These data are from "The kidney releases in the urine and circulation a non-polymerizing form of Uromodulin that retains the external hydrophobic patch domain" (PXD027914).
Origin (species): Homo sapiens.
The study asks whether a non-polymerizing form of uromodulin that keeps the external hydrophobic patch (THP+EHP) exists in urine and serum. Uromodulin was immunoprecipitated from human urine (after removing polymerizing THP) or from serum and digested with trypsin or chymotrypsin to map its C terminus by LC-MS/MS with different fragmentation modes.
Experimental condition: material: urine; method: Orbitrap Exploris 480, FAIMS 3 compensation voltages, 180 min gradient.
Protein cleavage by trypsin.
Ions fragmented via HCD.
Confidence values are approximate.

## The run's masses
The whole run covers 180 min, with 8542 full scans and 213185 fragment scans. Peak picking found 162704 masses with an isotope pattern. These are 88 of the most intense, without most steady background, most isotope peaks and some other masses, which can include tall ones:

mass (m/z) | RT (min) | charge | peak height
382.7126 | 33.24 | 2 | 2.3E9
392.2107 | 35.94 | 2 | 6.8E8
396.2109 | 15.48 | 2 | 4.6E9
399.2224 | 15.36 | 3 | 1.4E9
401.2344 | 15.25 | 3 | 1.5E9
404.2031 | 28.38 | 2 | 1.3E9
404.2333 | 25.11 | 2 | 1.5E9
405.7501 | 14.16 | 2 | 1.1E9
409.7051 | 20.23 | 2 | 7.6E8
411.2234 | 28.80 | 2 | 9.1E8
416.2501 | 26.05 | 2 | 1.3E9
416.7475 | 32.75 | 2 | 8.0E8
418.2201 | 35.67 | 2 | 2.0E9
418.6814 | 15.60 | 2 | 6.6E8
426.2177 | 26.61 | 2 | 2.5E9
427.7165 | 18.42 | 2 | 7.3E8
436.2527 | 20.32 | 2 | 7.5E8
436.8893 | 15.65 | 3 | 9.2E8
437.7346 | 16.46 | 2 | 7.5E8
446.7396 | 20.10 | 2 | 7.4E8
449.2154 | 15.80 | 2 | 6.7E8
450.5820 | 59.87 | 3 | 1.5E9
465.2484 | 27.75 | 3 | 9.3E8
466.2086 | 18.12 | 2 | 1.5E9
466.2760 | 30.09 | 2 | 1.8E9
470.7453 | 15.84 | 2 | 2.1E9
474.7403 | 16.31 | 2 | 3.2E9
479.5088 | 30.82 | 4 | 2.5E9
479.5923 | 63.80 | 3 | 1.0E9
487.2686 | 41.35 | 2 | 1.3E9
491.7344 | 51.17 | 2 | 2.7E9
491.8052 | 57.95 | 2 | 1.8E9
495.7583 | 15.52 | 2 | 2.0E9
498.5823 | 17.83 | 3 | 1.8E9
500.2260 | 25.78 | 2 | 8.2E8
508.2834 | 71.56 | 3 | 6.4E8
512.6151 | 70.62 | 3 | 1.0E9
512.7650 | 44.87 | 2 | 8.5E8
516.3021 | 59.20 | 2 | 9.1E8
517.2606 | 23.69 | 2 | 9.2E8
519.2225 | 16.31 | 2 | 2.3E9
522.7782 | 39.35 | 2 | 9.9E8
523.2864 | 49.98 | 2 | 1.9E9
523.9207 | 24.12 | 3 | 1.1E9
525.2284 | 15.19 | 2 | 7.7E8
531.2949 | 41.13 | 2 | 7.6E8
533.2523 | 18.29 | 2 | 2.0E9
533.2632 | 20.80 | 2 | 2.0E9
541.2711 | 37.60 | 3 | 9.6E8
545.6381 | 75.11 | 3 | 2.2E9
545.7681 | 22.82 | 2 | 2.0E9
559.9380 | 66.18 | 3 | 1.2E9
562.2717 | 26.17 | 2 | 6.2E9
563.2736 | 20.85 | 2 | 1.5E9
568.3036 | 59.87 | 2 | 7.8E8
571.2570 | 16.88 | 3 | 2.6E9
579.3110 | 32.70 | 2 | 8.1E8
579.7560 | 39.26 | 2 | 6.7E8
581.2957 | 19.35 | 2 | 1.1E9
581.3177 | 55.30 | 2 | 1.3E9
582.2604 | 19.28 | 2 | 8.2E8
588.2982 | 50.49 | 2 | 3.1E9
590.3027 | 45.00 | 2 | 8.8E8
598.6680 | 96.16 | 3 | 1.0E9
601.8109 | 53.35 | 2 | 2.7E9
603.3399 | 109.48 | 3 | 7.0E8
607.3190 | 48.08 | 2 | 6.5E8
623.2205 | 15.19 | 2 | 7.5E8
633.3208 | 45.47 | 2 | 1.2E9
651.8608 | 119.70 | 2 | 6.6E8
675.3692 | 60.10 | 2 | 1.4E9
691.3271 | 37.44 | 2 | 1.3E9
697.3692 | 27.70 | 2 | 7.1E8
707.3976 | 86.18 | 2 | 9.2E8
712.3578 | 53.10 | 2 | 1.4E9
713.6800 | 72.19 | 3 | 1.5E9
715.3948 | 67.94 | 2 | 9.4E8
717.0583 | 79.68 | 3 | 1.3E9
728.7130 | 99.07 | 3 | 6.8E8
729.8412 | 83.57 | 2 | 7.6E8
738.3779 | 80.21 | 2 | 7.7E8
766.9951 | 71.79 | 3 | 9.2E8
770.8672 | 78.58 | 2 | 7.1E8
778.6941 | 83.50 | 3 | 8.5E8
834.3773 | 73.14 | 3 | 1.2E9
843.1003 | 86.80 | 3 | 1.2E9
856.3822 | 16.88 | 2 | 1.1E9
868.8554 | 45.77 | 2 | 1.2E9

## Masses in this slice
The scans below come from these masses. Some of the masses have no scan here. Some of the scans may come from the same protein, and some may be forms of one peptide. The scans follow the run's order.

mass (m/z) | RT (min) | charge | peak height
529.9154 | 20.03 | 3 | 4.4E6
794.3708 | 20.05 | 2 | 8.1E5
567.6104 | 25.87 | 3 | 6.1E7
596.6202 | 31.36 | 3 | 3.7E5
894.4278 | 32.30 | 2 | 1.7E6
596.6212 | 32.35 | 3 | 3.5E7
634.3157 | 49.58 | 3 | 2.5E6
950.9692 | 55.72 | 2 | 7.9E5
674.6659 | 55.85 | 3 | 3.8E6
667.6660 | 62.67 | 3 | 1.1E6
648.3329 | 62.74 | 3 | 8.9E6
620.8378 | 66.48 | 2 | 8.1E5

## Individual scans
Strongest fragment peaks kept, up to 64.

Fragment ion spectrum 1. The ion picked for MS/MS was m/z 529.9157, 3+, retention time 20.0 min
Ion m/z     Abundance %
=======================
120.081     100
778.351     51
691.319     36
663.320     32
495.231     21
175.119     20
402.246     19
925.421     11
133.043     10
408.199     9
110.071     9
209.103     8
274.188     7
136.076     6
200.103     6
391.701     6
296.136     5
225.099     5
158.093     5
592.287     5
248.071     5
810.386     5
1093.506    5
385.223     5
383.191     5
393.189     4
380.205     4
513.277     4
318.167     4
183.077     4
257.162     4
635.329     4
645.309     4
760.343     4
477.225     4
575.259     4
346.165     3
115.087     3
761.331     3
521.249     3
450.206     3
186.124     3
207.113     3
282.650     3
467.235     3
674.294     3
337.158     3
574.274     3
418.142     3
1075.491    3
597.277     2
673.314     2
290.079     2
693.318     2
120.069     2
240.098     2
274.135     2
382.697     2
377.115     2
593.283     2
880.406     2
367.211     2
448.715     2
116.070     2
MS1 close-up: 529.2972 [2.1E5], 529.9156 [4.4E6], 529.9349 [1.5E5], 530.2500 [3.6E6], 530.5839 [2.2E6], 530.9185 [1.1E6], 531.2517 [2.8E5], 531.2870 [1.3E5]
Putative peptide: AQAHSPAFSC[+57.0215]EQVR
Chance of being right: 99%
Source protein: Monocyte differentiation antigen CD14 (CD14, P08571)
Matched peaks: 110.071 (Imm-H); 120.081 (Imm-F); 133.043 (Imm-C(cam)); 158.093 (y1-NH3); 175.119 (y1); 183.077 (b2-NH3); 200.103 (b2); 209.103 (internal AH); 225.099 (internal HS); 248.071 (internal SC[+57.0215]); 257.162 (y2-NH3); 274.188 (y2); 290.079 (internal C[+57.0215]E); 296.136 (internal AHS); 337.158 (y5-H2O²⁺); 346.165 (y5²⁺); 377.115 (internal SC[+57.0215]E); 380.205 (a4); 385.223 (y3-NH3); 393.189 (internal AHSP); 402.246 (y3); 408.199 (b4); 418.142 (internal C[+57.0215]EQ); 467.235 (a5); 477.225 (b5-H2O); 495.231 (b5); 513.277 (y4-H2O); 574.274 (b6-H2O); 575.259 (b6-NH3); 592.287 (b6); 635.329 (a7); 645.309 (b7-H2O); 663.320 (b7); 673.314 (y5-H2O); 674.294 (y5-NH3); 691.319 (y5); 760.343 (y6-H2O); 761.331 (y6-NH3); 778.351 (y6); 810.386 (b8); 925.421 (y7); 1075.491 (y9-H2O); 1093.506 (y9)

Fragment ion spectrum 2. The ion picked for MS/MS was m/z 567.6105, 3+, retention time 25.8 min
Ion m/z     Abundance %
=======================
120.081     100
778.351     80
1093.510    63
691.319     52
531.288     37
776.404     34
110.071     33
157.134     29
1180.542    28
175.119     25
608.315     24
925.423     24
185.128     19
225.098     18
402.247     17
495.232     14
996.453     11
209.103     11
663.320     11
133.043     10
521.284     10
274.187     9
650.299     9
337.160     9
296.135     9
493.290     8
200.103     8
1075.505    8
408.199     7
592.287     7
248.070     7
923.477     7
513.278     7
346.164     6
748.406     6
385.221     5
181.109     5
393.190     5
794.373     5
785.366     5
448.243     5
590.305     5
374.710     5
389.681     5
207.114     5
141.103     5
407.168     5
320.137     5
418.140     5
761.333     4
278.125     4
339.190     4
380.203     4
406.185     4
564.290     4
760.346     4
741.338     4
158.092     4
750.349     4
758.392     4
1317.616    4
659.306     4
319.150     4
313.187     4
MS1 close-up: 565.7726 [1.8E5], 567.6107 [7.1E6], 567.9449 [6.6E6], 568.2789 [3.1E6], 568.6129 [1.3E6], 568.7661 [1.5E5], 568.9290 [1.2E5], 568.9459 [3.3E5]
Against scan 1, this peptide measures about 113.08 Da heavier. Shared peaks include that scan's y1, y2, y3, y5, y5²⁺, y6, y7 and y9. Moved by the same mass: that scan's b2 to 313.187 (b3 here), b4 to 521.284 (b5 here), b5 to 608.315 (b6 here), b7 to 776.404 (b8 here), b8 to 923.477 (b9 here).
Putative peptide: IAQAHSPAFSC[+57.0215]EQVR
Chance of being right: 99%
Source protein: Monocyte differentiation antigen CD14 (CD14, P08571)
Matched peaks: 110.071 (Imm-H); 120.081 (Imm-F); 133.043 (Imm-C(cam)); 157.134 (a2); 158.092 (y1-NH3); 175.119 (y1); 181.109 (internal AH-CO); 185.128 (b2); 200.103 (internal AQ); 209.103 (internal AH); 225.098 (internal HS); 248.070 (internal SC[+57.0215]); 274.187 (y2); 278.125 (internal AHS-H2O); 296.135 (internal AHS); 313.187 (b3); 337.160 (y5-H2O²⁺); 346.164 (y5²⁺); 385.221 (y3-NH3); 389.681 (y6²⁺); 393.190 (internal AHSP); 402.247 (y3); 408.199 (internal AQAH); 418.140 (internal C[+57.0215]EQ); 493.290 (a5); 513.278 (y4-H2O); 521.284 (b5); 531.288 (y4); 590.305 (b6-H2O); 608.315 (b6); 650.299 (b12²⁺); 659.306 (y11²⁺); 691.319 (y5); 748.406 (a8); 758.392 (b8-H2O); 760.346 (y6-H2O); 776.404 (b8); 778.351 (y6); 785.366 (y14-H2O²⁺); 794.373 (y14²⁺); 923.477 (b9); 925.423 (y7); 996.453 (y8); 1075.505 (y9-H2O); 1093.510 (y9); 1180.542 (y10)

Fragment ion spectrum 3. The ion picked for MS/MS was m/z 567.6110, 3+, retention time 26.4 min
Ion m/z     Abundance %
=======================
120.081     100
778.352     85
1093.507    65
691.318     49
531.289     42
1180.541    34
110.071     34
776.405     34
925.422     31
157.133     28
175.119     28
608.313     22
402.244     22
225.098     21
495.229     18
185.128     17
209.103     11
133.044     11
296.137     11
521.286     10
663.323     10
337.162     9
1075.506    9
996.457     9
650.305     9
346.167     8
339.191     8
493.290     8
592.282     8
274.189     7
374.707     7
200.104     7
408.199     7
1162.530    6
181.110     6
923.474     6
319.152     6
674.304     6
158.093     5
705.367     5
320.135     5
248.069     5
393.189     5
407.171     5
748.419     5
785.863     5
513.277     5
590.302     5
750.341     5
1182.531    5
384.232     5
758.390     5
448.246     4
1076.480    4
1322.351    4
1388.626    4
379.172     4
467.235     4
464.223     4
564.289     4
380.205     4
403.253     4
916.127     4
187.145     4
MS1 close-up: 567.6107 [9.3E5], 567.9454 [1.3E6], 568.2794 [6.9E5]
The same precursor as scan 2. Recurring here: scan 2's y4, y5, y5²⁺, y6, y7, y8, y9 and y10.
Putative peptide: IAQAHSPAFSC[+57.0215]EQVR
Chance of being right: 99%
Source protein: Monocyte differentiation antigen CD14 (CD14, P08571)
Matched peaks: 110.071 (Imm-H); 120.081 (Imm-F); 133.044 (Imm-C(cam)); 157.133 (a2); 158.093 (y1-NH3); 175.119 (y1); 181.110 (internal AH-CO); 185.128 (b2); 200.104 (internal AQ); 209.103 (internal AH); 225.098 (internal HS); 248.069 (internal SC[+57.0215]); 274.189 (y2); 296.137 (internal AHS); 337.162 (y5-H2O²⁺); 346.167 (y5²⁺); 393.189 (internal AHSP); 402.244 (y3); 408.199 (internal AQAH); 493.290 (a5); 513.277 (y4-H2O); 521.286 (b5); 531.289 (y4); 590.302 (b6-H2O); 608.313 (b6); 691.318 (y5); 705.367 (b7); 750.341 (y13-NH3²⁺); 758.390 (b8-H2O); 776.405 (b8); 778.352 (y6); 785.863 (y14-NH3²⁺); 923.474 (b9); 925.422 (y7); 996.457 (y8); 1075.506 (y9-H2O); 1076.480 (y9-NH3); 1093.507 (y9); 1162.530 (y10-H2O); 1180.541 (y10); 1388.626 (y12)

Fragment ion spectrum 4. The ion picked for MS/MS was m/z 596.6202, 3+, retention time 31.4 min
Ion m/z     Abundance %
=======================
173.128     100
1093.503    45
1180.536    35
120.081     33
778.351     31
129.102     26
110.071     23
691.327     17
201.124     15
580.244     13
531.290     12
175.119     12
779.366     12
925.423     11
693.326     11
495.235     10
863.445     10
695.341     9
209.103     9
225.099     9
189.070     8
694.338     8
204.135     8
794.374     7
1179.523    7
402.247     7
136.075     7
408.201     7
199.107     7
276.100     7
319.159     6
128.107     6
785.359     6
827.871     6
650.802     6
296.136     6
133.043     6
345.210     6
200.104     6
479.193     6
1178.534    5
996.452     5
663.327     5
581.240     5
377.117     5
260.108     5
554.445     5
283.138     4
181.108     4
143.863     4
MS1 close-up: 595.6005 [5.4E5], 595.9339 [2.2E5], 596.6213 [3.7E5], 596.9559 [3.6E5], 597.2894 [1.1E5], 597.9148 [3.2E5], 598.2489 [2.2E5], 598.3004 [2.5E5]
Against scan 3, the neutral mass is about 87.03 Da heavier. The peaks in common include that scan's y3, y4, y5, y6, y7, y8, y9 and y10. Shifted by that mass: scan 3's b6 to 695.341 (b7 here), b8 to 863.445 (b9 here).
Putative peptide: SIAQAHSPAFSC[+57.0215]EQVR
Chance of being right: 99%
Source protein: Monocyte differentiation antigen CD14 (CD14, P08571)
Matched peaks: 110.071 (Imm-H); 120.081 (Imm-F); 133.043 (Imm-C(cam)); 173.128 (a2); 175.119 (y1); 181.108 (internal AH-CO); 200.104 (internal AQ); 201.124 (b2); 209.103 (internal AH); 225.099 (internal HS); 296.136 (internal AHS); 402.247 (y3); 408.201 (internal AQAH); 531.290 (y4); 650.802 (y11-NH3²⁺); 691.327 (y5); 695.341 (b7); 778.351 (y6); 785.359 (y14-H2O²⁺); 794.374 (y14²⁺); 863.445 (b9); 925.423 (y7); 996.452 (y8); 1093.503 (y9); 1180.536 (y10)

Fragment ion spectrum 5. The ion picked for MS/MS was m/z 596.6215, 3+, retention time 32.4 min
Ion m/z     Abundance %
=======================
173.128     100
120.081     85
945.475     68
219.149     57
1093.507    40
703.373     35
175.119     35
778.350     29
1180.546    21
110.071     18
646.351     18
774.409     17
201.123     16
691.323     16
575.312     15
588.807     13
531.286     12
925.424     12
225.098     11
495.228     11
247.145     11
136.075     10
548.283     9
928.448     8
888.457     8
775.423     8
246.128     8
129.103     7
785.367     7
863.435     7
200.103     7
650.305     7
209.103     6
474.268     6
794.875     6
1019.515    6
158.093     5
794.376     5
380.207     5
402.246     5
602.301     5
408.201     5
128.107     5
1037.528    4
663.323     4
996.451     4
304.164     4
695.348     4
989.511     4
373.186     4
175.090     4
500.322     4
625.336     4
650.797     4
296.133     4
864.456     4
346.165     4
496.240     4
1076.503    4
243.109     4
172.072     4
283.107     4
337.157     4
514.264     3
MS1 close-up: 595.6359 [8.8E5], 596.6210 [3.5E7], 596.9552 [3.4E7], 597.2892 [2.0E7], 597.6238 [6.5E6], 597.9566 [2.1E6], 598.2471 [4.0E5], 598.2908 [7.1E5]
Same precursor as scan 4. The peaks in common include that scan's y4, y5, y6, y7, y8, y9, y10 and y14²⁺.
Putative peptide: SIAQAHSPAFSC[+57.0215]EQVR
Chance of being right: 99%
Source protein: Monocyte differentiation antigen CD14 (CD14, P08571)
Matched peaks: 110.071 (Imm-H); 120.081 (Imm-F); 158.093 (y1-NH3); 173.128 (a2); 175.119 (y1); 200.103 (internal AQ); 201.123 (b2); 209.103 (internal AH); 225.098 (internal HS); 296.133 (internal AHS); 337.157 (y5-H2O²⁺); 346.165 (y5²⁺); 402.246 (y3); 408.201 (internal AQAH); 514.264 (y4-NH3); 531.286 (y4); 650.305 (y11-H2O²⁺); 650.797 (y11-NH3²⁺); 691.323 (y5); 695.348 (b7); 778.350 (y6); 785.367 (y14-H2O²⁺); 794.376 (y14²⁺); 794.875 (y14²⁺ M+1); 863.435 (b9); 925.424 (y7); 996.451 (y8); 1076.503 (y9-NH3); 1093.507 (y9); 1180.546 (y10)

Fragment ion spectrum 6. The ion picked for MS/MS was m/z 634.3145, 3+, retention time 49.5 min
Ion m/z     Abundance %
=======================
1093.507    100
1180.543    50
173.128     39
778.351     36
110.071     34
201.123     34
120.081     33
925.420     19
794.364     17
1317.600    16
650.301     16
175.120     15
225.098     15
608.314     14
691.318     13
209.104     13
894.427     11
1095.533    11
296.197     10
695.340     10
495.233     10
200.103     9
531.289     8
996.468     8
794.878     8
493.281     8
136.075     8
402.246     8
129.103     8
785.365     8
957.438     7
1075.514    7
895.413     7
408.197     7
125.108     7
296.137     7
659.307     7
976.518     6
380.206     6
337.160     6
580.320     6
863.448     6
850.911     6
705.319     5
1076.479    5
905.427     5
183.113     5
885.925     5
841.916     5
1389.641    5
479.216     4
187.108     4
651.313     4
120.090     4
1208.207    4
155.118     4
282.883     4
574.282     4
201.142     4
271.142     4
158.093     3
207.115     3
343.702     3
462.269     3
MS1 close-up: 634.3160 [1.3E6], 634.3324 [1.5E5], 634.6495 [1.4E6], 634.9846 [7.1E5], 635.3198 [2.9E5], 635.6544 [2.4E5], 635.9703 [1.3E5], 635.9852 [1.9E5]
Against scan 5, the neutral mass is about 113.08 Da heavier. The peaks in common include scan 5's y3, y4, y5, y6, y7, y9, y10 and y14²⁺. Moved by the same mass: that scan's b9 to 976.518 (b10 here).
Putative peptide: LSIAQAHSPAFSC[+57.0215]EQVR
Chance of being right: 99%
Source protein: Monocyte differentiation antigen CD14 (CD14, P08571)
Matched peaks: 110.071 (Imm-H); 120.081 (Imm-F); 158.093 (y1-NH3); 173.128 (a2); 175.120 (y1); 183.113 (b2-H2O); 200.103 (internal AQ); 201.123 (b2); 209.104 (internal AH); 225.098 (internal HS); 271.142 (internal AQA); 296.137 (internal AHS); 296.197 (b3-H2O); 337.160 (y5-H2O²⁺); 402.246 (y3); 408.197 (internal AQAH); 531.289 (y4); 650.301 (y11-H2O²⁺); 659.307 (y11²⁺); 691.318 (y5); 778.351 (y6); 785.365 (y14-H2O²⁺); 794.364 (y14²⁺); 850.911 (y15²⁺); 894.427 (y16²⁺); 925.420 (y7); 976.518 (b10); 1076.479 (y9-NH3); 1093.507 (y9); 1180.543 (y10); 1317.600 (y11)

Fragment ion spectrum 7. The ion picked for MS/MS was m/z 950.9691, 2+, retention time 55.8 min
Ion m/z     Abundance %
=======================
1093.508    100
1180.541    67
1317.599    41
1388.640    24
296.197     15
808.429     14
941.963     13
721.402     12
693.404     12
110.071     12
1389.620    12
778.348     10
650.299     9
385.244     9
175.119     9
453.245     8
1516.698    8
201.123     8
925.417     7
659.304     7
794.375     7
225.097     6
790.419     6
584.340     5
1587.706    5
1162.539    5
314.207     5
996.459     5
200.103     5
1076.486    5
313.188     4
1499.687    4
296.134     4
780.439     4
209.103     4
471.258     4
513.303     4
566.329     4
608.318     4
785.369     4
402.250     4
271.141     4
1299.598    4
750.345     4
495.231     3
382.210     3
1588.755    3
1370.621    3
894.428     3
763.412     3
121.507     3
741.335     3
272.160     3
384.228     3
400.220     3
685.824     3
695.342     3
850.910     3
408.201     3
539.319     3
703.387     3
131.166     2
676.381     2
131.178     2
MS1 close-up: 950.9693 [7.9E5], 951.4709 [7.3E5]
The same neutral mass as scan 6, in a different charge state, but 6 min later. Recurring here: scan 6's y7, y9, y10, y11, y11²⁺, y14²⁺, y15²⁺ and y16²⁺.
Putative peptide: LSIAQAHSPAFSC[+57.0215]EQVR
Chance of being right: 99%
Source protein: Monocyte differentiation antigen CD14 (CD14, P08571)
Matched peaks: 110.071 (Imm-H); 175.119 (y1); 200.103 (internal AQ); 201.123 (b2); 209.103 (internal AH); 225.097 (internal HS); 271.141 (internal AQA); 272.160 (internal SIA); 296.134 (internal AHS); 296.197 (b3-H2O); 313.188 (internal IAQ); 314.207 (b3); 385.244 (b4); 400.220 (internal SIAQ); 402.250 (y3); 408.201 (internal AQAH); 453.245 (b9²⁺); 513.303 (b5); 566.329 (b6-H2O); 584.340 (b6); 650.299 (y11-H2O²⁺); 659.304 (y11²⁺); 685.824 (b13²⁺); 693.404 (a7); 703.387 (b7-H2O); 721.402 (b7); 750.345 (b14²⁺); 778.348 (y6); 780.439 (a8); 785.369 (y14-H2O²⁺); 790.419 (b8-H2O); 794.375 (y14²⁺); 808.429 (b8); 850.910 (y15²⁺); 894.428 (y16²⁺); 925.417 (y7); 941.963 (precursor-H2O²⁺); 996.459 (y8); 1076.486 (y9-NH3); 1093.508 (y9); 1162.539 (y10-H2O); 1180.541 (y10); 1299.598 (y11-H2O); 1317.599 (y11); 1370.621 (y12-H2O); 1388.640 (y12); 1499.687 (b14); 1516.698 (y13)

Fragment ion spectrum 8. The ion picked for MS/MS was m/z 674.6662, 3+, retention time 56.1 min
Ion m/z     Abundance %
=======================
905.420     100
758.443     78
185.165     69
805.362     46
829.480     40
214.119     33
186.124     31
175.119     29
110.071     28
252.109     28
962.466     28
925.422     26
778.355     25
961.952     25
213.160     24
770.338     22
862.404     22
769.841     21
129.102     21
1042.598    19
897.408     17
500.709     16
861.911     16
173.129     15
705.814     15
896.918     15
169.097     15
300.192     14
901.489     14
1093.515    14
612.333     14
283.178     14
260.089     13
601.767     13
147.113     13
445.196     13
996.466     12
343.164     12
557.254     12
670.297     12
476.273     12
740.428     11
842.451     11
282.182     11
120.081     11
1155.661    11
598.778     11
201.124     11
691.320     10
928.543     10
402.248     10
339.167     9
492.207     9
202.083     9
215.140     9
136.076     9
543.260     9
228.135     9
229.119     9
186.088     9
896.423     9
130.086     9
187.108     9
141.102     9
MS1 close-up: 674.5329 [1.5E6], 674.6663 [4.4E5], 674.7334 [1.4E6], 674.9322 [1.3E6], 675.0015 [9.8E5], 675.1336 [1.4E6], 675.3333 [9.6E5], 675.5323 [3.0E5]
Putative peptide: no peptide assigned

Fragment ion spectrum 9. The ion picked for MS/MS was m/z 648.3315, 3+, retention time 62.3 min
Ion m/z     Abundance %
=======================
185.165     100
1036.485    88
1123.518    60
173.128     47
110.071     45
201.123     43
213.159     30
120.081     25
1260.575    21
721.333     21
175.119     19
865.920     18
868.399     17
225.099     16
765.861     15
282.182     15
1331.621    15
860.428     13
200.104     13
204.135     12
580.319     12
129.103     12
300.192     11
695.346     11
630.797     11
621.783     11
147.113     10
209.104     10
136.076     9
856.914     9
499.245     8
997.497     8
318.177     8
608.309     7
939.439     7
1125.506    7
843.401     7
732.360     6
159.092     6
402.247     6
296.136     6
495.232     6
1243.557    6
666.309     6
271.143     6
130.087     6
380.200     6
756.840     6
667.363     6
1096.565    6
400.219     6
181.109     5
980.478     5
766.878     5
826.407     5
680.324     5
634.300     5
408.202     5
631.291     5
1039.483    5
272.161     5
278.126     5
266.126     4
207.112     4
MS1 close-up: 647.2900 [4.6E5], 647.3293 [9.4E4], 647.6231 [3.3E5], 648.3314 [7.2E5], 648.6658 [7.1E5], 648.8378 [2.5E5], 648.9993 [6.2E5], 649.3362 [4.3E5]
Putative peptide: VLSIAQAHSPAFSCEQVR
Chance of being right: 99%
Source protein: Monocyte differentiation antigen CD14 (CD14, P08571)
Matched peaks: 110.071 (Imm-H); 120.081 (Imm-F); 173.128 (internal LS-CO); 175.119 (y1); 181.109 (internal AH-CO); 185.165 (a2); 200.104 (internal AQ); 201.123 (internal LS); 209.104 (internal AH); 213.159 (b2); 225.099 (internal HS); 271.143 (internal AQA); 272.161 (internal SIA); 278.126 (internal AHS-H2O); 282.182 (b3-H2O); 296.136 (internal AHS); 300.192 (b3); 400.219 (internal SIAQ); 402.247 (y3); 408.202 (internal AQAH); 621.783 (y11-H2O²⁺); 630.797 (y11²⁺); 634.300 (y5); 666.309 (y12²⁺); 721.333 (y6); 765.861 (y14²⁺); 826.407 (b16-H2O²⁺); 856.914 (y16-H2O²⁺); 865.920 (y16²⁺); 868.399 (y7); 939.439 (y8); 1036.485 (y9); 1123.518 (y10); 1243.557 (y11-NH3); 1260.575 (y11); 1331.621 (y12)

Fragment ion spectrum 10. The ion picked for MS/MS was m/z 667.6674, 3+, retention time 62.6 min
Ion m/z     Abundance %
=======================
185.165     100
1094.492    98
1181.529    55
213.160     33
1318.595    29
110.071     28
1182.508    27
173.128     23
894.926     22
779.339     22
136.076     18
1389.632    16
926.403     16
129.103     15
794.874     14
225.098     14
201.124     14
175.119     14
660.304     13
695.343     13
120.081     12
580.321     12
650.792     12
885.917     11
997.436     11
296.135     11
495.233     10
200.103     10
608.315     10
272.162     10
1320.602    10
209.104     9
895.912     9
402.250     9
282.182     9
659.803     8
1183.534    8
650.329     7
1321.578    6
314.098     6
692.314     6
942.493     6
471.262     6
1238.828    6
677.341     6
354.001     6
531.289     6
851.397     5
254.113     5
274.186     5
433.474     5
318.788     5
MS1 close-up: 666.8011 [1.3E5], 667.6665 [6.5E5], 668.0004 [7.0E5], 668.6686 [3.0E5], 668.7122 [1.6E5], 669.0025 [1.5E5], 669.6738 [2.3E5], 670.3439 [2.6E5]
Relative to scan 9, this peptide measures about 58.01 Da heavier. Recurring here: that scan's b2 and y1. Moved by the same mass: that scan's y5 to 692.314, y6 to 779.339, y7 to 926.403, y8 to 997.436, y9 to 1094.492.
Putative peptide: VLSIAQAHSPAFSC[+57.0215]EQ[+0.9840]VR
Chance of being right: 65%
Source protein: Monocyte differentiation antigen CD14 (CD14, P08571), if the peptide is right
Matched peaks: 110.071 (Imm-H); 120.081 (Imm-F); 173.128 (internal LS-CO); 175.119 (y1); 185.165 (a2); 200.103 (internal AQ); 201.124 (internal LS); 209.104 (internal AH); 213.160 (b2); 225.098 (internal HS); 272.162 (internal SIA); 274.186 (y2); 282.182 (b3-H2O); 296.135 (internal AHS); 650.792 (y11-H2O²⁺); 659.803 (y11²⁺); 692.314 (y5); 779.339 (y6); 794.874 (y14²⁺); 851.397 (y15²⁺); 885.917 (y16-H2O²⁺); 894.926 (y16²⁺); 926.403 (y7); 997.436 (y8); 1094.492 (y9); 1181.529 (y10); 1318.595 (y11); 1389.632 (y12)

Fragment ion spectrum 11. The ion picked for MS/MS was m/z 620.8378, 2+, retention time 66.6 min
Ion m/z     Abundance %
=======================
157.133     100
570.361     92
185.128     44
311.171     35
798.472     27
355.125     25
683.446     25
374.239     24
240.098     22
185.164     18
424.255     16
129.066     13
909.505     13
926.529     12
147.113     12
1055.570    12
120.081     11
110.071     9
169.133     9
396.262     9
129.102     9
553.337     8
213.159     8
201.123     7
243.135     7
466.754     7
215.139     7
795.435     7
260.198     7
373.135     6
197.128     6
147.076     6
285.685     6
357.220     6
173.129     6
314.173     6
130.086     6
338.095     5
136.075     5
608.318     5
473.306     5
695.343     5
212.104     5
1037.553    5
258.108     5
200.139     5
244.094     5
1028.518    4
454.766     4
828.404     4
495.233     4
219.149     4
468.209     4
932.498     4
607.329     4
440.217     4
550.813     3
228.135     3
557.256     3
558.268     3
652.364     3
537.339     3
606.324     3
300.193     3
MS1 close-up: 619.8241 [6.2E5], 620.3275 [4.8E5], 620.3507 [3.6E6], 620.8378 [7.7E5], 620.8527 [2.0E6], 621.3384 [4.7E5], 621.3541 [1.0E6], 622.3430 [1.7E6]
Putative peptide: VLSIAQAHSPAF
Chance of being right: 30%
Source protein: Monocyte differentiation antigen CD14 (CD14, P08571), if the peptide is right
Matched peaks: 110.071 (Imm-H); 120.081 (Imm-F); 185.164 (a2); 213.159 (b2); 300.193 (b3); 558.268 (y5); 828.404 (y8); 1028.518 (y10)

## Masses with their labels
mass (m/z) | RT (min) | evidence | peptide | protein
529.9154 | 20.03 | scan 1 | AQAHSPAFSC[+57.0215]EQVR | CD14
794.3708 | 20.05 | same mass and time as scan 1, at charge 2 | AQAHSPAFSC[+57.0215]EQVR | CD14
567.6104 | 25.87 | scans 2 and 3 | IAQAHSPAFSC[+57.0215]EQVR | CD14
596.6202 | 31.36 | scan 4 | SIAQAHSPAFSC[+57.0215]EQVR | CD14
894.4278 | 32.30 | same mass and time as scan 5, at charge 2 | SIAQAHSPAFSC[+57.0215]EQVR | CD14
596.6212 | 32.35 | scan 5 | SIAQAHSPAFSC[+57.0215]EQVR | CD14
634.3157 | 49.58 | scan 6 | LSIAQAHSPAFSC[+57.0215]EQVR | CD14
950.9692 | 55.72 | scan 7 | LSIAQAHSPAFSC[+57.0215]EQVR | CD14
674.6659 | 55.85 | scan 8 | unlabelled | -
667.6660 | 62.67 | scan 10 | VLSIAQAHSPAFSC[+57.0215]EQ[+0.9840]VR (uncertain) | CD14, if the peptide is right
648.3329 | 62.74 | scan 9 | VLSIAQAHSPAFSCEQVR | CD14
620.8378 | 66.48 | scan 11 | VLSIAQAHSPAF (only a guess) | CD14, if the peptide is right

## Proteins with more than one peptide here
- Scans 1, 2, 3, 4, 5, 6, 7 and 9: 5 peptides of Monocyte differentiation antigen CD14 (CD14, P08571). These scans cover residues 174-191 of its 375 residues. Scans 10 and 11 may belong here too.